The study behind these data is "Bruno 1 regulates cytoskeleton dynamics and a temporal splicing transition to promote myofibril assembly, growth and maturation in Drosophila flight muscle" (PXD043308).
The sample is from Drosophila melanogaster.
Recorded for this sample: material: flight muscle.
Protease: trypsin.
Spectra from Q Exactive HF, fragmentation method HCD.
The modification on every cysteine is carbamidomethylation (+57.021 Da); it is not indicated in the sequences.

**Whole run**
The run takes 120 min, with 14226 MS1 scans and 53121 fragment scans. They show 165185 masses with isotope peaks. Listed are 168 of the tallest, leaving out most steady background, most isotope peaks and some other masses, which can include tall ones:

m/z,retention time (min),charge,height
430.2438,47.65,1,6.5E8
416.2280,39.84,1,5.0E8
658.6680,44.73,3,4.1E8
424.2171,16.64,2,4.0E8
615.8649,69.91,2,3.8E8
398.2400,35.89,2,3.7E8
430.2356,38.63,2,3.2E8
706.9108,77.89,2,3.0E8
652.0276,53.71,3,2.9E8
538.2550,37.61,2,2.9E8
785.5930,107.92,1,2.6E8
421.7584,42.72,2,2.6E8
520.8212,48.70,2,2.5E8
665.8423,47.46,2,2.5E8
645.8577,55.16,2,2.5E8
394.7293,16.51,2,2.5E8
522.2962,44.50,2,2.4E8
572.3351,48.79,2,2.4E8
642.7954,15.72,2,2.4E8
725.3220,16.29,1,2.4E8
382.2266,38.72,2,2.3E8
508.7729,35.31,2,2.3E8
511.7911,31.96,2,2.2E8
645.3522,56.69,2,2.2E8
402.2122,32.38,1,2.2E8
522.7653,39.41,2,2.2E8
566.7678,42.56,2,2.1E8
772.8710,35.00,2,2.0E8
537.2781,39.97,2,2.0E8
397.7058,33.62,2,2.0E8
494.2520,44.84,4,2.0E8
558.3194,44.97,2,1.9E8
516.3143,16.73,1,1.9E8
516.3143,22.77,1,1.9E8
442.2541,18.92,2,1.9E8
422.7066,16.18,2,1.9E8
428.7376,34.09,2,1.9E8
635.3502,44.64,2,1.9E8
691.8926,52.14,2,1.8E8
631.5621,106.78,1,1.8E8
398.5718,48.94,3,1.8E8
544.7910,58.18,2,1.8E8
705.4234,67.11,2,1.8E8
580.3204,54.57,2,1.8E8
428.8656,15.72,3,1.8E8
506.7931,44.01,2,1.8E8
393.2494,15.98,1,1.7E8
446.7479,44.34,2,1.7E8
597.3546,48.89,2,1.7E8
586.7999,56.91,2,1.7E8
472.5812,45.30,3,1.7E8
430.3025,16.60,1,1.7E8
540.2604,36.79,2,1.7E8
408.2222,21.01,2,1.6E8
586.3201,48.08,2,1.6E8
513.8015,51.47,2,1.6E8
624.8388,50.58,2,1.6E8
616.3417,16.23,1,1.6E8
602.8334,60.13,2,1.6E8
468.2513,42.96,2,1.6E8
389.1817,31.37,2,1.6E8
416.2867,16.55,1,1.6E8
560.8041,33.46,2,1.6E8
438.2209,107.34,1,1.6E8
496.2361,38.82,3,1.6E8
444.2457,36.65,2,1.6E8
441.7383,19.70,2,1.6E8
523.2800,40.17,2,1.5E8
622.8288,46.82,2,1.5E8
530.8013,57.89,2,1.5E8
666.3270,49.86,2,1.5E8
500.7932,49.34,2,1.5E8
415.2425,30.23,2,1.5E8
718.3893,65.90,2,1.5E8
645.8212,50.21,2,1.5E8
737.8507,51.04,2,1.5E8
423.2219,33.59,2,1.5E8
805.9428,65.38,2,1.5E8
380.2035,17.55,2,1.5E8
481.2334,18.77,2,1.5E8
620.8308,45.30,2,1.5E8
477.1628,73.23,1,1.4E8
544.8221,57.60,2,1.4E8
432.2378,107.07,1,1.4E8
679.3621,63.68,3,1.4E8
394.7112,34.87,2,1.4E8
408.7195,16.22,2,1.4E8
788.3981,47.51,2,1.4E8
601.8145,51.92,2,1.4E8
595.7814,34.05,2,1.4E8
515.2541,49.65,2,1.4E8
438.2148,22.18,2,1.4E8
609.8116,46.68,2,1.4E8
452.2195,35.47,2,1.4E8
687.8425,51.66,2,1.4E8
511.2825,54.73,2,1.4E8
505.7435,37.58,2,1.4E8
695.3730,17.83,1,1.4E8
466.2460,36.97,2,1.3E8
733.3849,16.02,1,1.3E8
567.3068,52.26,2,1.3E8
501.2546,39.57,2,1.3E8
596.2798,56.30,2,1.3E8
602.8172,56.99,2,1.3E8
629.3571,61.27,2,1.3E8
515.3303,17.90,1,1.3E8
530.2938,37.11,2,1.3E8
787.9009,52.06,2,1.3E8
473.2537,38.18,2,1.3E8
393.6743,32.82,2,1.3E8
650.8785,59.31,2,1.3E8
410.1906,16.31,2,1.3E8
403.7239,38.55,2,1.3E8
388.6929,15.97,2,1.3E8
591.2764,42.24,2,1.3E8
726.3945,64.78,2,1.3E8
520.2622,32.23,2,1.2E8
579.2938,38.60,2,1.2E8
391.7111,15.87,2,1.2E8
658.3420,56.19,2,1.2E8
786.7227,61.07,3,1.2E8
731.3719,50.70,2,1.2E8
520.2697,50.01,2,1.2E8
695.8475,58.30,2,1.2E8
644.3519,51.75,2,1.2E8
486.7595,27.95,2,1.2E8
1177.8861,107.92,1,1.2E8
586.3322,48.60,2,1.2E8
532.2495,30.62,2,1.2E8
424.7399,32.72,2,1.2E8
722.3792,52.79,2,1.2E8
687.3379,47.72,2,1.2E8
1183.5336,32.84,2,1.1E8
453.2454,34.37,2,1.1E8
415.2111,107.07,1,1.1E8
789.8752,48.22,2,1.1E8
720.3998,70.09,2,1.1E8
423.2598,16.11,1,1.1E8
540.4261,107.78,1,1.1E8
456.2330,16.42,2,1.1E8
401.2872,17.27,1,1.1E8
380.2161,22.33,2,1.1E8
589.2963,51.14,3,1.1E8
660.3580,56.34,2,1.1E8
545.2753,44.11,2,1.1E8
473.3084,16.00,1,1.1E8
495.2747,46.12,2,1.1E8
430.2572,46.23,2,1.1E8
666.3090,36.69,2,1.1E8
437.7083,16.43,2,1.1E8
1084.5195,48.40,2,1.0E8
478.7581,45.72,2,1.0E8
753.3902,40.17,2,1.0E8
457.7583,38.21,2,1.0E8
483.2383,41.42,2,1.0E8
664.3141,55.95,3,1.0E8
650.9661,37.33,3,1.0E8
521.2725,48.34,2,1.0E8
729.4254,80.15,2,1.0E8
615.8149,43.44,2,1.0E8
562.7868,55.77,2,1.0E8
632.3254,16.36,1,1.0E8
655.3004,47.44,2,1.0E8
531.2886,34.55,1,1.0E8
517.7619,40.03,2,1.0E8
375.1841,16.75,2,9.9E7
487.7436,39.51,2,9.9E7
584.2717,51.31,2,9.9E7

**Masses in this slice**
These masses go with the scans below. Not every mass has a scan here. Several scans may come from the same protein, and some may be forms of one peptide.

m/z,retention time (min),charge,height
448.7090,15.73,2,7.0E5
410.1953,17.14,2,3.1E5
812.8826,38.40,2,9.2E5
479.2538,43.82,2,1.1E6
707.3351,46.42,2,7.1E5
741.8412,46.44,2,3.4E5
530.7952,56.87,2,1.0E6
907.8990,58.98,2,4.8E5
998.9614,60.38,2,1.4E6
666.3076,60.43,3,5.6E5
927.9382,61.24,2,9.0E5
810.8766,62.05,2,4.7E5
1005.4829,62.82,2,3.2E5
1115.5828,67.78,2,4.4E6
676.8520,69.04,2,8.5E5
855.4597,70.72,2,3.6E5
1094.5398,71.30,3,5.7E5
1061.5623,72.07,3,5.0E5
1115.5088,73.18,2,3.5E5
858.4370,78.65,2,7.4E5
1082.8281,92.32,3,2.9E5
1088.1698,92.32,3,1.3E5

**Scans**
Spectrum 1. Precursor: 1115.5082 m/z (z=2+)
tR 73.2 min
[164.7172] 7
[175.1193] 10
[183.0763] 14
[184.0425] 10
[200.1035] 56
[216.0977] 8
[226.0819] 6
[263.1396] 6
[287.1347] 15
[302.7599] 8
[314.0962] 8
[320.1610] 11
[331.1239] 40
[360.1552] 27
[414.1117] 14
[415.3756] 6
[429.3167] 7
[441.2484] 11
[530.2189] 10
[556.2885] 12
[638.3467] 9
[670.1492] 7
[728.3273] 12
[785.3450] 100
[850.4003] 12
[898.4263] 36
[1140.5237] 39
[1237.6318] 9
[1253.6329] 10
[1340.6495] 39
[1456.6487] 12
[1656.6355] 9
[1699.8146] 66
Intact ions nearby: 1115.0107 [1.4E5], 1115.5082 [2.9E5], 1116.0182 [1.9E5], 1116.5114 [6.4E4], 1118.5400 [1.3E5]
Peak labels: {"y3 +FFK": 441.2484, "y6 +GDD": 728.3273, "y7 +G": 785.3450, "y8 +I": 898.4263, "y10 +NQ": 1140.5237, "y11 +L": 1253.6329, "y12 +S": 1340.6495, "y15 +PFD": 1699.8146, "y15++": 850.4003, "b2 +AQ": 200.1035, "b3 +S": 287.1347, "b5 +QD": 530.2189, "b2-NH3": 183.0763, "internal QS": 216.0977, "internal SQD": 331.1239, "internal DPF": 360.1552}
Best hit: AQSQDPFDSLNQIGGDDFFK at M+1
Certainty: 99%
Protein: Mucin-5AC (Dmel\CG15080, A1ZBD8)

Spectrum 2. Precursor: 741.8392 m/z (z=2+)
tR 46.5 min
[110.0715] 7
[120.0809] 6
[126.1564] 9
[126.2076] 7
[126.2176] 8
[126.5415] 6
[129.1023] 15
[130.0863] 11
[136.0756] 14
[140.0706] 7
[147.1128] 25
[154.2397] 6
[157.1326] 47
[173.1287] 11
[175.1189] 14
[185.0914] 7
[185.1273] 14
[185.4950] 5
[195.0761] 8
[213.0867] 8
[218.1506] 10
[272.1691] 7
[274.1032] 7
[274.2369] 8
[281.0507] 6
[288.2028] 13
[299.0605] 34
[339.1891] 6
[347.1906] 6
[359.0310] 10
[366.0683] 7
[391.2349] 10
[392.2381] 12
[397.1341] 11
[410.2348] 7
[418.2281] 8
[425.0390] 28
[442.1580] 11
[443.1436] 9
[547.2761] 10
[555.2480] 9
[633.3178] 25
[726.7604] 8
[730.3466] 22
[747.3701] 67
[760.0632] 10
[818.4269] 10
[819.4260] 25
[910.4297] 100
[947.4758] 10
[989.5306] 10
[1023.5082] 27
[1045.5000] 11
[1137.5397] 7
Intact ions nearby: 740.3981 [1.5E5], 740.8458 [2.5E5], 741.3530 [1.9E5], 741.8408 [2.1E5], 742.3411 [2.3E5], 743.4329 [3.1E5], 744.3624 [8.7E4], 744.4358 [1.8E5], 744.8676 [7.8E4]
Peak labels: {"y1 +R": 175.1189, "y2 +L": 288.2028, "y5 +SEE": 633.3178, "y6 +N": 747.3701, "y7 +Y": 910.4297, "y8 +L": 1023.5082, "y9 +N": 1137.5397, "y6-NH3": 730.3466, "b2-H2O": 213.0867, "b4-H2O": 442.1580, "b4-NH3": 443.1436, "b5-H2O": 555.2480, "imm Y": 136.0756}
Best hit: ETDNLYNSEELR
Certainty: 99%
Protein: MTOR-associated protein MEAK7 (Dmel\CG5149, Q9VM22)

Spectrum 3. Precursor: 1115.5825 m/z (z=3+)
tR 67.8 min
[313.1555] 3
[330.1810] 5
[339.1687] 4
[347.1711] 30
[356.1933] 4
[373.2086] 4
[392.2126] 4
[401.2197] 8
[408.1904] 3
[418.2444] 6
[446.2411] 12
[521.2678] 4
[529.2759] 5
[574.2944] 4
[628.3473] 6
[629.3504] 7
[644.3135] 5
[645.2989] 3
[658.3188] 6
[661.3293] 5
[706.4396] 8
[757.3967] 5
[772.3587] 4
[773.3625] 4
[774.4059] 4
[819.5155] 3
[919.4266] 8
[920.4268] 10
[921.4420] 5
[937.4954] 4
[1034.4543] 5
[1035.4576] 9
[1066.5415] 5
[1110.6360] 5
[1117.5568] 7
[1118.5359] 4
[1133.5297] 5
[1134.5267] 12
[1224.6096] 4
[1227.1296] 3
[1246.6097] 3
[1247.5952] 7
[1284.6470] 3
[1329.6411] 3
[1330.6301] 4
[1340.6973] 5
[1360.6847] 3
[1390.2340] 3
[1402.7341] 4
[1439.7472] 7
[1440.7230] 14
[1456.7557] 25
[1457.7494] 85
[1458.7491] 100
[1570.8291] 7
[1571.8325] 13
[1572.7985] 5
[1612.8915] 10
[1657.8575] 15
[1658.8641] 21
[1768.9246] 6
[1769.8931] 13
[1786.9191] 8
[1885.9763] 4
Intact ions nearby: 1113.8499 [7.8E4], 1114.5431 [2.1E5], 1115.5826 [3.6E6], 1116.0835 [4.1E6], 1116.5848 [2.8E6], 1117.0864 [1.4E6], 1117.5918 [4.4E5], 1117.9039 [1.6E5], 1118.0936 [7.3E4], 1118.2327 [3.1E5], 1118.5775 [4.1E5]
Peak labels: {"y15": 1572.7985, "b13": 1458.7491, "b14 +L": 1571.8325, "b15 +S": 1658.8641, "y6-H2O": 644.3135, "y6-NH3": 645.2989}
Best hit: M[+15.9949]ADVKNITLDNVKLSNNAPIILSSDDESALK
Certainty: 45%
Lower-ranked matches: VQDGHHVSEGTILATQLTTRFHPGLNVGFGR, probability 10%
More than one peptide fits the precursor and some of the fragments.
Protein: DNA repair endonuclease (mus201, Q9I7N6), if the peptide is right
Likely interfering peptide: FAQVQSLPLIVDFNHESASK/2 at m/z 1115.58, with b3 347.1711, y4 392.2126, b5 574.2944, b6 661.3293, b7 774.4059

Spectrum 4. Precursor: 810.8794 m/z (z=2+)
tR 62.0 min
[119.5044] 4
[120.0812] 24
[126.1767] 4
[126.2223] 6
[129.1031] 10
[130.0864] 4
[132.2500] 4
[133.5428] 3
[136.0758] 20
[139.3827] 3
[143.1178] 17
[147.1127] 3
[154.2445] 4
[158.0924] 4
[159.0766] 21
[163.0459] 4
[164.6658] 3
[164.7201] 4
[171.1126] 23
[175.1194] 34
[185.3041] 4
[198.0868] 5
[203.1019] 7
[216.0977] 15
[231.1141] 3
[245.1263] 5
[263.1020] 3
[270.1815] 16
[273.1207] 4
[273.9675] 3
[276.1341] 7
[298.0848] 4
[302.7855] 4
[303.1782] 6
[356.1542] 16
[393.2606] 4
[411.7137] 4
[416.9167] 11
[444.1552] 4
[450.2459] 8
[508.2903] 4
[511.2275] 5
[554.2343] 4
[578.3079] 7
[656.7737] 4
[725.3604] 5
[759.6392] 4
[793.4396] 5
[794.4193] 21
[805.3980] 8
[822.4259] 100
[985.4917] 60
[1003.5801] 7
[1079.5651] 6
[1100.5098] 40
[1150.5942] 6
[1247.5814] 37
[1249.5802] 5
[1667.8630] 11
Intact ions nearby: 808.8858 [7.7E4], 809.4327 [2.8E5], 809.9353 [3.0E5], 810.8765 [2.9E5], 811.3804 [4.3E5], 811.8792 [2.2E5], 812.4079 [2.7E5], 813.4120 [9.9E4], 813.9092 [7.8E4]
Peak labels: {"y1 +R": 175.1194, "y2 +Q": 303.1782, "y3 +F": 450.2459, "y4 +Q": 578.3079, "y6 +PF": 822.4259, "y6++": 411.7137, "y7 +Y": 985.4917, "y8 +D": 1100.5098, "y9 +F": 1247.5814, "b2 +TG": 159.0766, "y1-NH3": 158.0924, "y6-NH3": 805.3980, "b4-H2O": 356.1542, "internal SQ-H2O": 198.0868, "internal SQ": 216.0977, "internal PF": 245.1263, "internal FD": 263.1020, "internal GSQ": 273.1207, "internal QF": 276.1341, "imm F": 120.0812, "imm Y": 136.0758}
Best hit: TGSQFDYPFQFQR
Certainty: 99%
Protein: Mucin-5AC (Dmel\CG15080, A1ZBD8)

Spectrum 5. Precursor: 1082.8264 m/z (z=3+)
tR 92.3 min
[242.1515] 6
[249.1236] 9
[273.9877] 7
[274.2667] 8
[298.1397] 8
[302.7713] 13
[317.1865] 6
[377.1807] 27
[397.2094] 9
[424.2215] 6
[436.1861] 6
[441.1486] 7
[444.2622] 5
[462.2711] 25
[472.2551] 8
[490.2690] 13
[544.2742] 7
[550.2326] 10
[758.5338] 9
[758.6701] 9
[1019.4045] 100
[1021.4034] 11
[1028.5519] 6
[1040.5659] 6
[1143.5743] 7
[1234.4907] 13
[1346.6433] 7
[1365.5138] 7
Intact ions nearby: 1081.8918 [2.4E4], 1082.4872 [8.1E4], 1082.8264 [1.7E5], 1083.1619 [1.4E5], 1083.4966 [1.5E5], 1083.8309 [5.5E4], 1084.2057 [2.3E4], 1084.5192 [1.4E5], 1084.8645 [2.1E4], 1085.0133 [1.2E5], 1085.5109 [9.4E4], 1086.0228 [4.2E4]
Peak labels: {"y3 +CEK": 436.1861, "y4 +N": 550.2326, "y8": 1019.4045, "y10 +SQ": 1234.4907, "y11 +M": 1365.5138, "b2 +TF": 249.1236, "b4 +AG": 377.1807, "b5 +I": 490.2690, "b5-H2O": 472.2551, "a5": 462.2711, "internal AGI": 242.1515, "internal PEA": 298.1397, "internal GIPE": 397.2094, "internal PEAVF": 544.2742}
Best hit: TFAGIPEAVFLEEIDTFMSQPENENCEK at M+1
Certainty: 90%
Protein: Prefoldin subunit 3 (mgr, Q9VGP6)

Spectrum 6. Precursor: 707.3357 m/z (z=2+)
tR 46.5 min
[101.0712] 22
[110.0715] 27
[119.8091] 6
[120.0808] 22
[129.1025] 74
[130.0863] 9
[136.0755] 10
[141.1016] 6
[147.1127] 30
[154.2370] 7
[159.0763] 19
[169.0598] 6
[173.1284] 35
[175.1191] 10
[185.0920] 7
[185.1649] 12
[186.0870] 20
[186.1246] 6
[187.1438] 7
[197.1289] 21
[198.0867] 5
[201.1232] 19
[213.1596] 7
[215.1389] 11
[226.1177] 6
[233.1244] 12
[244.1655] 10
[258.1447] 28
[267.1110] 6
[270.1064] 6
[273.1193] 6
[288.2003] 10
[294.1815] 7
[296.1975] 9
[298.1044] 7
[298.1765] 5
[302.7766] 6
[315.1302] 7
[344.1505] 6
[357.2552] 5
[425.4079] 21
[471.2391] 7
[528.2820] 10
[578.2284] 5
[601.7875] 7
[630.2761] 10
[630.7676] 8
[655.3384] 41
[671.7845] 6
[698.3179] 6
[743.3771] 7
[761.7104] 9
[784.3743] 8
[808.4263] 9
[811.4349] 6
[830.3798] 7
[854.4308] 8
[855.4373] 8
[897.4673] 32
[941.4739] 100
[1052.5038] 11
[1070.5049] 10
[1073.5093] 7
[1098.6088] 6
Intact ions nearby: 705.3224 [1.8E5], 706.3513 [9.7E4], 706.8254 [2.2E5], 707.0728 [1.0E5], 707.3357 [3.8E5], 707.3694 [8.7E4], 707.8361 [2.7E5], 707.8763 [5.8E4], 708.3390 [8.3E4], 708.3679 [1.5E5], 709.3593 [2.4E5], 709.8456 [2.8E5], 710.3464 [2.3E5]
Peak labels: {"y1 +K": 147.1127, "y2 +F": 294.1815, "y4 +SF": 528.2820, "y6 +SQ": 743.3771, "y8 +PT": 941.4739, "y8++": 471.2391, "y9 +E": 1070.5049, "b2 +AS": 159.0763, "y1-H2O": 129.1025, "y1-NH3": 130.0863, "y9-H2O": 1052.5038, "b3-H2O": 198.0867, "internal SGQ": 273.1193, "internal GQE": 315.1302, "imm Q": 101.0712, "imm F": 120.0808}
Best hit: ASGQEPTSQSFFK
Certainty: 99%
Protein: Mucin-5AC (Dmel\CG15080, A1ZBD8)

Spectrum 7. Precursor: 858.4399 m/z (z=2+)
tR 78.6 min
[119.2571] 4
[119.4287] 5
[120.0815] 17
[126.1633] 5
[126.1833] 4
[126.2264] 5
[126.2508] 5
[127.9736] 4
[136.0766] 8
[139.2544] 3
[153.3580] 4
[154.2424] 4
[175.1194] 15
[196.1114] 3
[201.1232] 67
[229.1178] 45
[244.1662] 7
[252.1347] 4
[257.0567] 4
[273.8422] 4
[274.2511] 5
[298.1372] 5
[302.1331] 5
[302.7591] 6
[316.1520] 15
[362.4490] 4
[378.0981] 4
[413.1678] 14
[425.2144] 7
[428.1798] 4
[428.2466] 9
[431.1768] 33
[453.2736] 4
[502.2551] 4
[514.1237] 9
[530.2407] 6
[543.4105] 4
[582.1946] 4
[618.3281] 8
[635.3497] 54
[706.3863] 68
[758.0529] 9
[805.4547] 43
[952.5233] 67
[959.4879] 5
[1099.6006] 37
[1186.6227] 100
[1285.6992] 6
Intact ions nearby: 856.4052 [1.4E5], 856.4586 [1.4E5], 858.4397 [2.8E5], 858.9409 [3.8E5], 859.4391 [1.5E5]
Peak labels: {"y1 +R": 175.1194, "y3 +SY": 425.2144, "y5 +PL": 635.3497, "y6 +A": 706.3863, "y7 +V": 805.4547, "y8 +F": 952.5233, "y9 +F": 1099.6006, "y10 +S": 1186.6227, "y11 +V": 1285.6992, "b2 +DL": 229.1178, "b3 +S": 316.1520, "b4 +D": 431.1768, "b5 +V": 530.2407, "y5-NH3": 618.3281, "b3-H2O": 298.1372, "b4-H2O": 413.1678, "a2": 201.1232, "internal SDV": 302.1331, "imm F": 120.0815, "imm Y": 136.0766}
Best hit: DLSDVSFFVAPLSYR
Certainty: 99%
Protein: Mucin-5AC (Dmel\CG15080, A1ZBD8)

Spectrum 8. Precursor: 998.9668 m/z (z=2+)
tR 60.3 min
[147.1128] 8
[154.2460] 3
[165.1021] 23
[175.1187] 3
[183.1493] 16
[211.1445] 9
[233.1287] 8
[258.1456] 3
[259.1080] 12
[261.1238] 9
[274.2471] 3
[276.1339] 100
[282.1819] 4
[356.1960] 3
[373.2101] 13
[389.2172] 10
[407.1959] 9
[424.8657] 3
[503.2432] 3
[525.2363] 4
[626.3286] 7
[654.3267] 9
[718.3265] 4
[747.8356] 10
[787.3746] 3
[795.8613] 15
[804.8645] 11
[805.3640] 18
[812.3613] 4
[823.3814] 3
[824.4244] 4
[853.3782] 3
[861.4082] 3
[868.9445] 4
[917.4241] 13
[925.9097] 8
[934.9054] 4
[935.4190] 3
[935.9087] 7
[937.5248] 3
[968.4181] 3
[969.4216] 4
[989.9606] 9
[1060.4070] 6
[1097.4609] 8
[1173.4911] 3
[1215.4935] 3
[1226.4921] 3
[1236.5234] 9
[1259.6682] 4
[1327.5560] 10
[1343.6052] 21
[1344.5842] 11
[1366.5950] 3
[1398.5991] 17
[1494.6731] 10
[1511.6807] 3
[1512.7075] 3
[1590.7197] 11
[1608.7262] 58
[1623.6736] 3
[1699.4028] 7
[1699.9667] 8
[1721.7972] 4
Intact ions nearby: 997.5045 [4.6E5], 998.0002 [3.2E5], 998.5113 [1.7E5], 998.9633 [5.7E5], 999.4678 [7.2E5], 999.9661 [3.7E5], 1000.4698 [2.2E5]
Peak labels: {"y1 +K": 147.1128, "y3 +PE": 373.2101, "y6 +SEE": 718.3265, "y7 +S": 805.3640, "y8 +Y": 968.4181, "y9 +E": 1097.4609, "y10 +E": 1226.4921, "y11 +T": 1327.5560, "y12 +A": 1398.5991, "y13 +I": 1511.6807, "y14 +P": 1608.7262, "y14++": 804.8645, "y15++ +I": 861.4082, "b2 +FQ": 276.1339, "b3 +I": 389.2172, "b15": 1721.7972, "y2-H2O": 258.1456, "y13-NH3++": 747.8356, "y14-H2O": 1590.7197, "y14-H2O++": 795.8613, "b2-NH3": 259.1080, "p-H2O++": 989.9606, "internal IP-CO": 183.1493, "internal IP": 211.1445, "internal PIA": 282.1819, "y8 13C": 969.4216}
Best hit: FQIPIATEEYSSEEPEK
Certainty: 90%
Protein: LD12396p (CG5515, Q95RT3)

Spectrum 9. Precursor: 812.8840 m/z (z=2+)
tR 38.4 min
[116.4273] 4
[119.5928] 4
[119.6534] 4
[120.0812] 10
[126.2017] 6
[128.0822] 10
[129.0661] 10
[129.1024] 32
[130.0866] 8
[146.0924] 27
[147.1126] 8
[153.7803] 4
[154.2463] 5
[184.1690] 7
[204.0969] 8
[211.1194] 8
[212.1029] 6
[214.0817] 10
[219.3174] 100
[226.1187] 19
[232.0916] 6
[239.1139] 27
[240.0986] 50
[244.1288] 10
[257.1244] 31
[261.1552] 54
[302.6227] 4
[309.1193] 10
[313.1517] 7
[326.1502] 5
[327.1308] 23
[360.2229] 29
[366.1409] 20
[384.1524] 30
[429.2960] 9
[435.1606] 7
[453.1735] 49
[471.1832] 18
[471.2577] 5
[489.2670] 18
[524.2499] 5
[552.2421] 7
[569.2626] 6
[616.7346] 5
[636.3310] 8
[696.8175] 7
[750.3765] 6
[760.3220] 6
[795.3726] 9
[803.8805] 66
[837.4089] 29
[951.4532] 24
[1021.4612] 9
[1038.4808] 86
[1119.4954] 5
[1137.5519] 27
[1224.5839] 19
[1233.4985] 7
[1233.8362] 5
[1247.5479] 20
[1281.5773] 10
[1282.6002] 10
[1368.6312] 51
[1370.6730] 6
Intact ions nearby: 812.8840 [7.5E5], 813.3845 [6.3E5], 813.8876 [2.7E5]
Peak labels: {"y1 +K": 147.1126, "y2 +N": 261.1552, "y3 +V": 360.2229, "y4 +E": 489.2670, "y5 +F": 636.3310, "y6 +N": 750.3765, "y7 +S": 837.4089, "y8 +N": 951.4532, "y9 +S": 1038.4808, "y10 +V": 1137.5519, "y11 +S": 1224.5839, "y13 +SG": 1368.6312, "b2 +QQ": 257.1244, "y1-H2O": 129.1024, "y1-NH3": 130.0866, "y2-NH3": 244.1288, "y4-H2O": 471.2577, "y9-NH3": 1021.4612, "b2-H2O": 239.1139, "b2-NH3": 240.0986, "b3-NH3": 327.1308, "b4-NH3": 384.1524, "b5-NH3": 471.1832, "b6-H2O": 569.2626, "p-H2O++": 803.8805, "internal SGS-H2O": 214.0817, "internal SGS": 232.0916, "imm F": 120.0812}
Best hit: QQSGSVSNSNFEVNK
Certainty: 99%
Protein: Mucin-5AC (Dmel\CG15080, A1ZBD8)

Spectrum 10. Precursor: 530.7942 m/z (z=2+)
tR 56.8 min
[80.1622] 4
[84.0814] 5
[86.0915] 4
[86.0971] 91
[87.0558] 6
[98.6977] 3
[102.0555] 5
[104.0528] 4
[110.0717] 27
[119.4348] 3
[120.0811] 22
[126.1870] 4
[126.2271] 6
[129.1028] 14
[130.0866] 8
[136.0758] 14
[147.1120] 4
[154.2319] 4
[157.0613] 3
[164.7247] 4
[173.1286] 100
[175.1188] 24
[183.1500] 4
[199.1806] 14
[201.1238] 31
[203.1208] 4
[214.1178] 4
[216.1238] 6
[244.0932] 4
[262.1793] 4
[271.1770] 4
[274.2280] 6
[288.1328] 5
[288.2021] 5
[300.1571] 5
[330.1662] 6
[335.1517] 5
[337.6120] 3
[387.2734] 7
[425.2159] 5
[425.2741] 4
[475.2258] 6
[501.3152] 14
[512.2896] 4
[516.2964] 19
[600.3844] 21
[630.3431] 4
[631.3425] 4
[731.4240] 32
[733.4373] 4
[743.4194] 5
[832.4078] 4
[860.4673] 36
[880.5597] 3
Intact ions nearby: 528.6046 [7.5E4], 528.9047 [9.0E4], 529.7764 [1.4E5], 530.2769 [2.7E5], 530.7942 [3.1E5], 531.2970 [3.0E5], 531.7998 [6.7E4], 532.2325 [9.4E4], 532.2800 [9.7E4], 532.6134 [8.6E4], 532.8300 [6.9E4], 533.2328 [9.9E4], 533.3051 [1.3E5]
Peak labels: {"y1 +R": 175.1188, "y2 +L": 288.2021, "y3 +V": 387.2734, "y4 +N": 501.3152, "y5 +V": 600.3844, "y6 +M": 731.4240, "y7 +E": 860.4673, "b2 +SL": 201.1238, "b3 +E": 330.1662, "y2-NH3": 271.1770, "a2": 173.1286, "internal VN": 214.1178, "imm L/I": 86.0971, "imm N": 87.0558, "imm E": 102.0555, "imm M": 104.0528}
Best hit: SLEMVNVLR
Certainty: 99%
Protein: Prefoldin subunit 3 (mgr, Q9VGP6)

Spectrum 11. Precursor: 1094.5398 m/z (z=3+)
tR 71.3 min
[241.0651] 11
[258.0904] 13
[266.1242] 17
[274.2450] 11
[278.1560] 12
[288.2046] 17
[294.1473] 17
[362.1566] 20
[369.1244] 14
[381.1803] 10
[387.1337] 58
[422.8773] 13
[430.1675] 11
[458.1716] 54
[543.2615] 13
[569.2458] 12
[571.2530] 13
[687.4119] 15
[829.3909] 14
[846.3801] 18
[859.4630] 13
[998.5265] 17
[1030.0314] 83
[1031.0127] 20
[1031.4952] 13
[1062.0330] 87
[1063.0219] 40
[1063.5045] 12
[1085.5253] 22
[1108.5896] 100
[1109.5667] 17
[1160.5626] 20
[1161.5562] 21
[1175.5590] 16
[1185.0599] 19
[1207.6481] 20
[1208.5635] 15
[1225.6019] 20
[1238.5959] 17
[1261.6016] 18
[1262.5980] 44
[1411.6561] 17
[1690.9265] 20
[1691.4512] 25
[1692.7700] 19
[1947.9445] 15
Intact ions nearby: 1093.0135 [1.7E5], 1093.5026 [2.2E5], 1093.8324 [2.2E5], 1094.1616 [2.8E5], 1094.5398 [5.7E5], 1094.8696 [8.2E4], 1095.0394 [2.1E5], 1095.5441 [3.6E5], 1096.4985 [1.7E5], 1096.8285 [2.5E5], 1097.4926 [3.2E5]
Peak labels: -
Best hit: none found

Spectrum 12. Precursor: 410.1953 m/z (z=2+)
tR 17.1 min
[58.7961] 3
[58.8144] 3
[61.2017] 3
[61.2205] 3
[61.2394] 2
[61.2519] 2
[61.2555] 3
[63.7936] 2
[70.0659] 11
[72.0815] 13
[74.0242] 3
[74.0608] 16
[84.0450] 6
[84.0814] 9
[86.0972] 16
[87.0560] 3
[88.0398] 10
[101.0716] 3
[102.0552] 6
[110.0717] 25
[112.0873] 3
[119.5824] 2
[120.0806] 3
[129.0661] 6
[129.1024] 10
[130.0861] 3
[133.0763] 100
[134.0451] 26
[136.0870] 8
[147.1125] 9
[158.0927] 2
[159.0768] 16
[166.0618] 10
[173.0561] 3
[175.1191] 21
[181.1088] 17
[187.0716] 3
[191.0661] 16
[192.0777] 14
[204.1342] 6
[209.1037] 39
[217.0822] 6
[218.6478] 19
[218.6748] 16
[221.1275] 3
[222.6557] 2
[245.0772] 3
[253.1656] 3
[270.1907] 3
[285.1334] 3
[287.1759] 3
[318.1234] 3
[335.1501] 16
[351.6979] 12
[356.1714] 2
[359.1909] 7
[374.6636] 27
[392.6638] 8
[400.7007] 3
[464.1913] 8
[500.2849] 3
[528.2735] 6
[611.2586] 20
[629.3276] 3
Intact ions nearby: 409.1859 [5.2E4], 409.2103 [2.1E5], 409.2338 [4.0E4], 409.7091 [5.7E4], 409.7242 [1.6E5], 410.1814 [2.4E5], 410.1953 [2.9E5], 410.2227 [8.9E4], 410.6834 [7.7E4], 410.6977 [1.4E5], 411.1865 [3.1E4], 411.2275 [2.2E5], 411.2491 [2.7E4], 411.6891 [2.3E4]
Peak labels: {"y1 +D": 134.0451, "y2 +G": 191.0661, "b2 +LR": 270.1907, "b4 +EE": 528.2735, "b5 +T": 629.3276, "y2-H2O": 173.0561, "b2-NH3": 253.1656, "a4": 500.2849, "imm T": 74.0608, "imm E-H2O": 84.0450, "imm L/I": 86.0972, "imm D": 88.0398, "imm E": 102.0552, "imm R-NH3": 112.0873}
Best hit: LREETGD
Certainty: 55%
Protein: NAD(P)H oxidoreductase RTN4IP1, mitochondrial (Rtn4ip1, Q8IPZ3), if the peptide is right

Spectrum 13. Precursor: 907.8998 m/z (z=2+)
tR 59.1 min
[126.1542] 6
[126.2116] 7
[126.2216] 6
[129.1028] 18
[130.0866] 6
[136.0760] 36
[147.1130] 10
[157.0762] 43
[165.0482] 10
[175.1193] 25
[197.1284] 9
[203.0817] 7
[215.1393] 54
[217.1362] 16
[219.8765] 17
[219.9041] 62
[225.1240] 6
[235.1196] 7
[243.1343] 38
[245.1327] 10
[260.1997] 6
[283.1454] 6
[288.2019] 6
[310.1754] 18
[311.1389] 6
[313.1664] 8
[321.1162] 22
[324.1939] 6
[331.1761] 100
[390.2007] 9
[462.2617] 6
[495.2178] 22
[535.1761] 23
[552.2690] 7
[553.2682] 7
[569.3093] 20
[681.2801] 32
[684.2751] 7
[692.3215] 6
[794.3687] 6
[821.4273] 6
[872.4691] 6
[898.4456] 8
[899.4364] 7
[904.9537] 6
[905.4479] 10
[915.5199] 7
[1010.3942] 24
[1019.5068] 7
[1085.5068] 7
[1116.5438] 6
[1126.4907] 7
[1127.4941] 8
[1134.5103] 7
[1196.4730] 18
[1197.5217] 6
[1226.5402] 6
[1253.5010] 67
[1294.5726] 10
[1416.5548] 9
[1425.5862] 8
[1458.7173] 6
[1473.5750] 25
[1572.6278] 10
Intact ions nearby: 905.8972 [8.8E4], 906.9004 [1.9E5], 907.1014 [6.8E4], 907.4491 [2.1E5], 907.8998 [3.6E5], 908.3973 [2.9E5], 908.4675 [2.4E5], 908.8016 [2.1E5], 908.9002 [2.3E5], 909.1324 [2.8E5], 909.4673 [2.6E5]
Peak labels: {"y1 +K": 147.1130, "y2 +I": 260.1997, "y4 +SD": 462.2617, "y8": 905.4479, "y9 +N": 1019.5068, "y10 +D": 1134.5103, "y11 +C": 1294.5726, "y12 +M": 1425.5862, "b2 +EL": 243.1343, "b3 +F": 390.2007, "b5 +MC": 681.2801, "y1-H2O": 129.1028, "y1-NH3": 130.0866, "b2-H2O": 225.1240, "a2": 215.1393}
Best hit: ELFMCDNTLNDSDIK
Certainty: 99%
Protein: LD12396p (CG5515, Q95RT3)

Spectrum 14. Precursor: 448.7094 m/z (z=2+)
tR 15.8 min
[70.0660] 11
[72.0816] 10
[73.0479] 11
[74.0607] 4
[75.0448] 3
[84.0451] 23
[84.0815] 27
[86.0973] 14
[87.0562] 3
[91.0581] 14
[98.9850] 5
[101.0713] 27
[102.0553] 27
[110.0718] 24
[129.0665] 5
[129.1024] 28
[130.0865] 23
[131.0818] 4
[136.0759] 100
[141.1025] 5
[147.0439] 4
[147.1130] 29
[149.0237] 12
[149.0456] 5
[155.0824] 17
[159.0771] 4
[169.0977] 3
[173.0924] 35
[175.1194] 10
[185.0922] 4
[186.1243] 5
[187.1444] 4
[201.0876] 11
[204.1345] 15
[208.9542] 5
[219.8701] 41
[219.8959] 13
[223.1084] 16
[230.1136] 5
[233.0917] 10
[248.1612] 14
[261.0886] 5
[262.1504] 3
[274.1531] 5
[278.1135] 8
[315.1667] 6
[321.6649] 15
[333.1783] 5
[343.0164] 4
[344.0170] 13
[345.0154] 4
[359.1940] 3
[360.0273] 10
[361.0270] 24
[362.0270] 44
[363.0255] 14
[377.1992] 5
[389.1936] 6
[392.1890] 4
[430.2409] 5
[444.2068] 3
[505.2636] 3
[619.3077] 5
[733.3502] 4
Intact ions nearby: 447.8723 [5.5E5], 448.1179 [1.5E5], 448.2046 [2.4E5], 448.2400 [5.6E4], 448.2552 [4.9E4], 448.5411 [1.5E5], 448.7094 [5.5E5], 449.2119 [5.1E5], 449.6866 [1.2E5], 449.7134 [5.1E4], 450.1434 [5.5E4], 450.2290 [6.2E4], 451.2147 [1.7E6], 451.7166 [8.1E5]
Peak labels: {"y1 +K": 147.1130, "y2 +T": 248.1612, "y4 +QE": 505.2636, "y5 +N": 619.3077, "y6 +N": 733.3502, "b2 +YN": 278.1135, "y1-H2O": 129.1024, "y1-NH3": 130.0865, "y3-H2O": 359.1940, "b2-NH3": 261.0886, "imm T": 74.0607, "imm E-H2O": 84.0451, "imm K-NH3": 84.0815, "imm N": 87.0562, "imm Q": 101.0713, "imm E": 102.0553, "imm Y": 136.0759}
Best hit: YNNQETK
Certainty: 99%
Protein: Mucin-5AC (Dmel\CG15080, A1ZBD8)

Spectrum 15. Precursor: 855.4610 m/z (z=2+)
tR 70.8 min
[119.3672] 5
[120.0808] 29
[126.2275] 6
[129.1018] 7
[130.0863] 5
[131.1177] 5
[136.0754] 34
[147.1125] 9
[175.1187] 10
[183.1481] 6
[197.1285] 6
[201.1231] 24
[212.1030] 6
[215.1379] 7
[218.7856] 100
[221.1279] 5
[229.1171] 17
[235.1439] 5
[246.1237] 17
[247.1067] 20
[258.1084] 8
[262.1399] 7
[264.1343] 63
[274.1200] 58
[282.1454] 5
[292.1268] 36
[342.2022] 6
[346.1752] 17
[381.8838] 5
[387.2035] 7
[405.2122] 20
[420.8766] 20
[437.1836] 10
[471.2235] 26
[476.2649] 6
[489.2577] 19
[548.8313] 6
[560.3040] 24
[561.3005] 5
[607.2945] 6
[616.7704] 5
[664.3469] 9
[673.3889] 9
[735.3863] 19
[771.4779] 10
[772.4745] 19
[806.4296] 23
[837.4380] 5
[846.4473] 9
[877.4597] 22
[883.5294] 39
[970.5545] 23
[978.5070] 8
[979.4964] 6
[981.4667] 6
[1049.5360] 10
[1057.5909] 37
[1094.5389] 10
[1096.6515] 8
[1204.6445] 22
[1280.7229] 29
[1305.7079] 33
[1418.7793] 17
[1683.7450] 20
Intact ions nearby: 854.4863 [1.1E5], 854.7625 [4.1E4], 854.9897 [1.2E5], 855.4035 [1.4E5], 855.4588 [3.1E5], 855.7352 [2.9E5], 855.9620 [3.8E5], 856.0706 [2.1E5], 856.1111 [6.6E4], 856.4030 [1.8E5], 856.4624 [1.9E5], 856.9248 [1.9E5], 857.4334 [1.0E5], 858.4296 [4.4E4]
Peak labels: {"y1 +K": 147.1125, "y2 +D": 262.1399, "y4 +NI": 489.2577, "y5 +A": 560.3040, "y6 +L": 673.3889, "y8 +PL": 883.5294, "y9 +S": 970.5545, "y10 +S": 1057.5909, "y11 +F": 1204.6445, "y12 +T": 1305.7079, "y13 +I": 1418.7793, "b2 +QY": 292.1268, "b3 +I": 405.2122, "y1-H2O": 129.1018, "y1-NH3": 130.0863, "b2-H2O": 274.1200, "b3-H2O": 387.2035, "a2": 264.1343, "p-H2O++": 846.4473, "internal IT-H2O": 197.1285, "internal ID-CO": 201.1231, "internal IT": 215.1379, "internal ID": 229.1171, "imm F": 120.0808, "imm Y": 136.0754}
Best hit: QYITFSSPLLANIDK
Certainty: 99%
Protein: NAD(P)H oxidoreductase RTN4IP1, mitochondrial (Rtn4ip1, Q8IPZ3)
Likely interfering peptide: LCYVALDFEQEM[+15.9949]ATAAASTSLEK/3 at m/z 855.40, with b3 437.1836, y6 664.3469, y7 735.3863, y8 806.4296, y9 877.4597, y10 978.5070

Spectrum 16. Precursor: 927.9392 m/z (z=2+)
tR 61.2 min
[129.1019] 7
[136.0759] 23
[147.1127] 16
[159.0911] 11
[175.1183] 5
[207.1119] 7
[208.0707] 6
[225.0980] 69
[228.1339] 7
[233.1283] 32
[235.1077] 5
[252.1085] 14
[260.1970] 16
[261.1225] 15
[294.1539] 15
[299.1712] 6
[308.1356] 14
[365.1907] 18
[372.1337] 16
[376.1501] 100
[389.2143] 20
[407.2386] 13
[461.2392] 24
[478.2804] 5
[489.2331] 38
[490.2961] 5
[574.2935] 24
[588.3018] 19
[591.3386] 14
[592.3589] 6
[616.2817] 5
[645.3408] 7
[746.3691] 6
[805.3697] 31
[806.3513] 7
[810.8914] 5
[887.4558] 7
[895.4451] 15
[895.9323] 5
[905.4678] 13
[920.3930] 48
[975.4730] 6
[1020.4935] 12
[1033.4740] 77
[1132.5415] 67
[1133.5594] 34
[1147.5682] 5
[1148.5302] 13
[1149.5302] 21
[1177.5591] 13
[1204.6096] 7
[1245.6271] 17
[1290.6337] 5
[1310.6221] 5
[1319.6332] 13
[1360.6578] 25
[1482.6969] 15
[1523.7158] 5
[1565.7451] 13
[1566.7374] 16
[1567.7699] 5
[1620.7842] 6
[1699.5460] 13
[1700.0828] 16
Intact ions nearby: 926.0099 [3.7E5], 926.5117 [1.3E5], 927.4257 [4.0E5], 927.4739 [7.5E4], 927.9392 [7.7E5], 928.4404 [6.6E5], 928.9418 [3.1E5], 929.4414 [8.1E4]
Peak labels: {"y1 +K": 147.1127, "y4 +GGQ": 389.2143, "y6 +GQ": 574.2935, "y7 +A": 645.3408, "y8 +C": 805.3697, "y9 +D": 920.3930, "y10 +L": 1033.4740, "y11 +V": 1132.5415, "y12 +I": 1245.6271, "y13 +D": 1360.6578, "y14 +Y": 1523.7158, "y15 +P": 1620.7842, "y15++": 810.8914, "b2 +YA": 235.1077, "y1-H2O": 129.1019, "a2": 207.1119, "internal PYD": 376.1501, "internal PYDI": 489.2331, "internal PYDIV": 588.3018, "imm Y": 136.0759}
Best hit: YAPYDIVLDCAGQGGQK
Certainty: 99%
Protein: NAD(P)H oxidoreductase RTN4IP1, mitochondrial (Rtn4ip1, Q8IPZ3)

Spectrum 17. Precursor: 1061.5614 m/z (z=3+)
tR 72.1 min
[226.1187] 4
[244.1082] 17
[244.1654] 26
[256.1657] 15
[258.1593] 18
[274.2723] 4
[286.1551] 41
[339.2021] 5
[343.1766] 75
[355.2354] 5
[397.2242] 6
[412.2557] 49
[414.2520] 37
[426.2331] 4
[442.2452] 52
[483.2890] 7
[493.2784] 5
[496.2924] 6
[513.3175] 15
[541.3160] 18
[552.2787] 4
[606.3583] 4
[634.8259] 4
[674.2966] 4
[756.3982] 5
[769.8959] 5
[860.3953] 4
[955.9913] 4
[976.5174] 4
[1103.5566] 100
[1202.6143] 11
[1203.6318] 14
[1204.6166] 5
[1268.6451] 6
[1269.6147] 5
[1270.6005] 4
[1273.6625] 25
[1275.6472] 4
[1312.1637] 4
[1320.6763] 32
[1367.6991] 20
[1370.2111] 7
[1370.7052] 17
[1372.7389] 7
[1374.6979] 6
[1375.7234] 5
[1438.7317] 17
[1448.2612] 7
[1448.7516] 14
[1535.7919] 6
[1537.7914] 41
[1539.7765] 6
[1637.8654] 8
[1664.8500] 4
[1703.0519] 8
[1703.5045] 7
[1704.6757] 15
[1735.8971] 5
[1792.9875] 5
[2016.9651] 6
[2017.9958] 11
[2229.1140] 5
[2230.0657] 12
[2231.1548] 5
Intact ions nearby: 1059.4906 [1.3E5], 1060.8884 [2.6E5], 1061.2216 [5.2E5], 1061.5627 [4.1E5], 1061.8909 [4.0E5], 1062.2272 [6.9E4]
Peak labels: {"y2 +PK": 244.1654, "y4 +PA": 412.2557, "y5 +A": 483.2890, "y7 +CL": 756.3982, "y10 +PSY": 1103.5566, "y10++": 552.2787, "y11 +V": 1202.6143, "y12 +A": 1273.6625, "y13 +V": 1372.7389, "y14 +Y": 1535.7919, "y15 +E": 1664.8500, "y16 +A": 1735.8971, "y19 +GSH": 2016.9651, "y25++": 1320.6763, "y26++ +V": 1370.2111, "y28++ +GV": 1448.2612, "b2 +VW": 286.1551, "b3 +G": 343.1766, "b4 +V": 442.2452, "b5 +V": 541.3160, "y25-NH3++": 1312.1637, "b23-NH3++": 1204.6166, "a2": 258.1593, "a4": 414.2520, "a5": 513.3175, "internal WG": 244.1082, "internal GVV": 256.1657, "internal PLQ": 339.2021, "y26++ 13C": 1370.7052, "y28++ 13C": 1448.7516}
Best hit: VWGVVPLQATIGSHAEYVAVPSYCLAPAPK at M+2
Certainty: 99%
Protein: NAD(P)H oxidoreductase RTN4IP1, mitochondrial (Rtn4ip1, Q8IPZ3)

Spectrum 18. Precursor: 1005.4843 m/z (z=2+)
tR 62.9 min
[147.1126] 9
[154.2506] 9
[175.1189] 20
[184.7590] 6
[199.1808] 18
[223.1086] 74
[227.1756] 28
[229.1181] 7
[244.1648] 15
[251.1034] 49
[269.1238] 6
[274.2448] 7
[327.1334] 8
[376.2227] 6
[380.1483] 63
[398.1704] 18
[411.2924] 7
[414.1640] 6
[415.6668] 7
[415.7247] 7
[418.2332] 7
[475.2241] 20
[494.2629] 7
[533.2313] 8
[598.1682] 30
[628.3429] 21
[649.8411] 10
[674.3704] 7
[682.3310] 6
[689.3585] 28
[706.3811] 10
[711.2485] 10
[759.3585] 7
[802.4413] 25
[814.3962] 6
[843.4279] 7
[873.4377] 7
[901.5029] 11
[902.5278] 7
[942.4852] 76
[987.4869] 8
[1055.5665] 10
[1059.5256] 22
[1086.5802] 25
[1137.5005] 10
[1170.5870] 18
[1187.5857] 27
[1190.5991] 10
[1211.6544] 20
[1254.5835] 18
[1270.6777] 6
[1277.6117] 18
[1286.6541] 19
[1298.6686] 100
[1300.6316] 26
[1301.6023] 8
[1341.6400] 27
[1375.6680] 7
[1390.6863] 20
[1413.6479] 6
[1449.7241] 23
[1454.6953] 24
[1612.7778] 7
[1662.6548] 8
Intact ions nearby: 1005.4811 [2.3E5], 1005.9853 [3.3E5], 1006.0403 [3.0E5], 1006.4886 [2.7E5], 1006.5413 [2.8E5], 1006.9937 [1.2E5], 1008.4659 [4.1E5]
Peak labels: {"y1 +K": 147.1126, "y2 +P": 244.1648, "y4 +SS": 418.2332, "y10": 1059.5256, "y11 +Q": 1187.5857, "y12 +V": 1286.6541, "y13 +Y": 1449.7241, "y14 +Y": 1612.7778, "b3 +FSY": 398.1704}
Best hit: FSYYYVQDGIQEVSSPK
Certainty: 90%
Protein: Mucin-5AC (Dmel\CG15080, A1ZBD8)

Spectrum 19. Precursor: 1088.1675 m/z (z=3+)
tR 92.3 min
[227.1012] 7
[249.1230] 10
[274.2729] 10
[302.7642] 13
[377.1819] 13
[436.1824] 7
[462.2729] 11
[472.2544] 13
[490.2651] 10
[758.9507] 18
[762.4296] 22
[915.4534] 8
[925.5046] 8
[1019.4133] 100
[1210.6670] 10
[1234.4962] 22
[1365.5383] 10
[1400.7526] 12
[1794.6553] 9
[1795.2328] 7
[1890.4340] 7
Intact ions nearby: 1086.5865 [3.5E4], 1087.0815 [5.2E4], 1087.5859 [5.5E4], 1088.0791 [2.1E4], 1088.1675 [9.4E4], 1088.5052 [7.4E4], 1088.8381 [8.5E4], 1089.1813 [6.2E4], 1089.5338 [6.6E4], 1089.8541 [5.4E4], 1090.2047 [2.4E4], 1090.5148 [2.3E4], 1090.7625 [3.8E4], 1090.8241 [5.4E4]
Peak labels: {"y3 +CEK": 436.1824, "y8": 1019.4133, "y10 +SQ": 1234.4962, "b2 +TF": 249.1230, "b4 +AG": 377.1819, "b5 +I": 490.2651, "b5-H2O": 472.2544, "a5": 462.2729, "internal PE": 227.1012}
Best hit: TFAGIPEAVFLEEIDTFM[+15.9949]SQPENENCEK at M+1
Certainty: 55%
Lower-ranked matches: TFAGIP[+15.9949]EAVFLEEIDTFMSQPENENCEK at M+1, probability 5%
The peaks do not settle the modification site.
Protein: Prefoldin subunit 3 (mgr, Q9VGP6), if the peptide is right

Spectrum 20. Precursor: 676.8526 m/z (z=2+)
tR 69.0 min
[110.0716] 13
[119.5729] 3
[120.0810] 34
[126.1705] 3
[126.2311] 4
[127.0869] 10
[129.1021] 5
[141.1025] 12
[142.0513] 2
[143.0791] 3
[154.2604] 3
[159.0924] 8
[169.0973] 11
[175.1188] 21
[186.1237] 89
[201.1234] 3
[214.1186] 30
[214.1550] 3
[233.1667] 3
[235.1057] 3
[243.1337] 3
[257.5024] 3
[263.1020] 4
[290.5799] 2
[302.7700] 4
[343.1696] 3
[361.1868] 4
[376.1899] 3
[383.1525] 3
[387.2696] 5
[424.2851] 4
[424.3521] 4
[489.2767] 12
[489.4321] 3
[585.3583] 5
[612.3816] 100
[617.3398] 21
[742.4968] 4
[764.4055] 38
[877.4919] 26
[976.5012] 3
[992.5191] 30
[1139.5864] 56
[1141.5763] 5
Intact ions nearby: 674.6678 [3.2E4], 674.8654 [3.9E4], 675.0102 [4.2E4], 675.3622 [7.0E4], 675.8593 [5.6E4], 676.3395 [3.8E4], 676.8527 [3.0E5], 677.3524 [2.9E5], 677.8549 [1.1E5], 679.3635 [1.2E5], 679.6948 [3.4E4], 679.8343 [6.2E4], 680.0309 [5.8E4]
Peak labels: {"y1 +R": 175.1188, "y4 +TNV": 489.2767, "y5 +Q": 617.3398, "y6 +F": 764.4055, "y7 +L": 877.4919, "y8 +D": 992.5191, "y9 +F": 1139.5864, "b2 +NV": 214.1186, "b3 +F": 361.1868, "a2": 186.1237, "internal FD-CO": 235.1057, "internal FD": 263.1020, "internal FDL": 376.1899, "imm F": 120.0810}
Best hit: NVFDLFQTNVR
Certainty: 99%
Protein: NAD(P)H oxidoreductase RTN4IP1, mitochondrial (Rtn4ip1, Q8IPZ3)

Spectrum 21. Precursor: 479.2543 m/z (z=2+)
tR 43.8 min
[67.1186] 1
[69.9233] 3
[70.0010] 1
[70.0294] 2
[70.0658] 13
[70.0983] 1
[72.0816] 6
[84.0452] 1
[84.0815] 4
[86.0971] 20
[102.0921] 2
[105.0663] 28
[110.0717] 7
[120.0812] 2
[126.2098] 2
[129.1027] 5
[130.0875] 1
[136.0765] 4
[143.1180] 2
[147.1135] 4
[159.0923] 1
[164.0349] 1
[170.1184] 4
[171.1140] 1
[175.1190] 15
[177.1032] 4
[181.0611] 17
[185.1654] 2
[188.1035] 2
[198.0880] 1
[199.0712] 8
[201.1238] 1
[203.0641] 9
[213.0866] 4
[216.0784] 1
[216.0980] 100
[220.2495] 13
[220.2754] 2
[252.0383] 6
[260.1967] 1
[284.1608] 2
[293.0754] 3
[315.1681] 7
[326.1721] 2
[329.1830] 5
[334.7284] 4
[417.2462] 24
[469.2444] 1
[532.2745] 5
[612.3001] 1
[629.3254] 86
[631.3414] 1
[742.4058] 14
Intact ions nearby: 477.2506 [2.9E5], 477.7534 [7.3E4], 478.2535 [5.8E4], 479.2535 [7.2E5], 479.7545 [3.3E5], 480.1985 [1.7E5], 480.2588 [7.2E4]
Peak labels: {"y1 +R": 175.1190, "y3 +LE": 417.2462, "y4 +D": 532.2745, "y5 +P": 629.3254, "y5++": 315.1681, "y6 +I": 742.4058, "b2 +SQ": 216.0980, "b3 +I": 329.1830, "y5-NH3": 612.3001, "b2-H2O": 198.0880, "b2-NH3": 199.0712, "a2": 188.1035, "internal PD": 213.0866, "internal IPD": 326.1721, "imm P": 70.0658, "imm E-H2O": 84.0452, "imm L/I": 86.0971}
Best hit: SQIPDLER
Certainty: 99%
Protein: Prefoldin subunit 3 (mgr, Q9VGP6)

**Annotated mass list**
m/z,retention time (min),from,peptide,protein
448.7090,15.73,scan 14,YNNQETK,Mucin-5AC (A1ZBD8)
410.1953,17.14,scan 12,LREETGD (uncertain),"Rtn4ip1, if the peptide is right"
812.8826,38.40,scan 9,QQSGSVSNSNFEVNK,Mucin-5AC (A1ZBD8)
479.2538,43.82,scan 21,SQIPDLER,mgr
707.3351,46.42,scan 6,ASGQEPTSQSFFK,Mucin-5AC (A1ZBD8)
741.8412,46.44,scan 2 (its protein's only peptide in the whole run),ETDNLYNSEELR,MTOR-associated protein MEAK7 (Q9VM22) (rests on one peptide)
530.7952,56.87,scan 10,SLEMVNVLR,mgr
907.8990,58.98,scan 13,ELFMCDNTLNDSDIK,LD12396p (Q95RT3)
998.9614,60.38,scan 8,FQIPIATEEYSSEEPEK,LD12396p (Q95RT3)
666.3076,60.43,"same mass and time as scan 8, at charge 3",FQIPIATEEYSSEEPEK,LD12396p (Q95RT3)
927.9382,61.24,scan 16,YAPYDIVLDCAGQGGQK,Rtn4ip1
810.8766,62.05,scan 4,TGSQFDYPFQFQR,Mucin-5AC (A1ZBD8)
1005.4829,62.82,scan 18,FSYYYVQDGIQEVSSPK,Mucin-5AC (A1ZBD8)
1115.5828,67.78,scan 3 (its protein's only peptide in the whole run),M[+15.9949]ADVKNITLDNVKLSNNAPIILSSDDESALK (only a guess),"mus201, if the peptide is right (rests on one peptide)"
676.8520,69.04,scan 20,NVFDLFQTNVR,Rtn4ip1
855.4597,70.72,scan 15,QYITFSSPLLANIDK,Rtn4ip1
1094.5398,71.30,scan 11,unknown,-
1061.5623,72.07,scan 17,VWGVVPLQATIGSHAEYVAVPSYCLAPAPK at M+2,Rtn4ip1
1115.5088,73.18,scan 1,AQSQDPFDSLNQIGGDDFFK at M+1,Mucin-5AC (A1ZBD8)
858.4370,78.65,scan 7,DLSDVSFFVAPLSYR,Mucin-5AC (A1ZBD8)
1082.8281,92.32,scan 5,TFAGIPEAVFLEEIDTFMSQPENENCEK at M+1,mgr
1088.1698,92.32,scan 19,TFAGIPEAVFLEEIDTFM[+15.9949]SQPENENCEK at M+1 (uncertain),"mgr, if the peptide is right"

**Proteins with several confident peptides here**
- Scans 1, 4, 6, 7, 9, 14 and 18: 7 peptides of Mucin-5AC (Dmel\CG15080, A1ZBD8). These scans cover residues 85-97, 121-133, 289-303, 444-458, 531-547, 580-599 and 1164-1170 of its 1541 residues.
- Scans 5, 10 and 21: 3 peptides of Prefoldin subunit 3 (mgr, Q9VGP6). These scans cover residues 19-46 and 74-90 of its 194 residues. Scan 19 may belong here too.
- Scans 8 and 13: 2 peptides of LD12396p (CG5515, Q95RT3). These scans cover residues 35-51 and 186-200 of its 244 residues.
- Scans 15, 16, 17 and 20: 4 peptides of NAD(P)H oxidoreductase RTN4IP1, mitochondrial (Rtn4ip1, Q8IPZ3). These scans cover residues 148-177, 281-297, 307-321 and 331-341 of its 413 residues. Scan 12 may belong here too.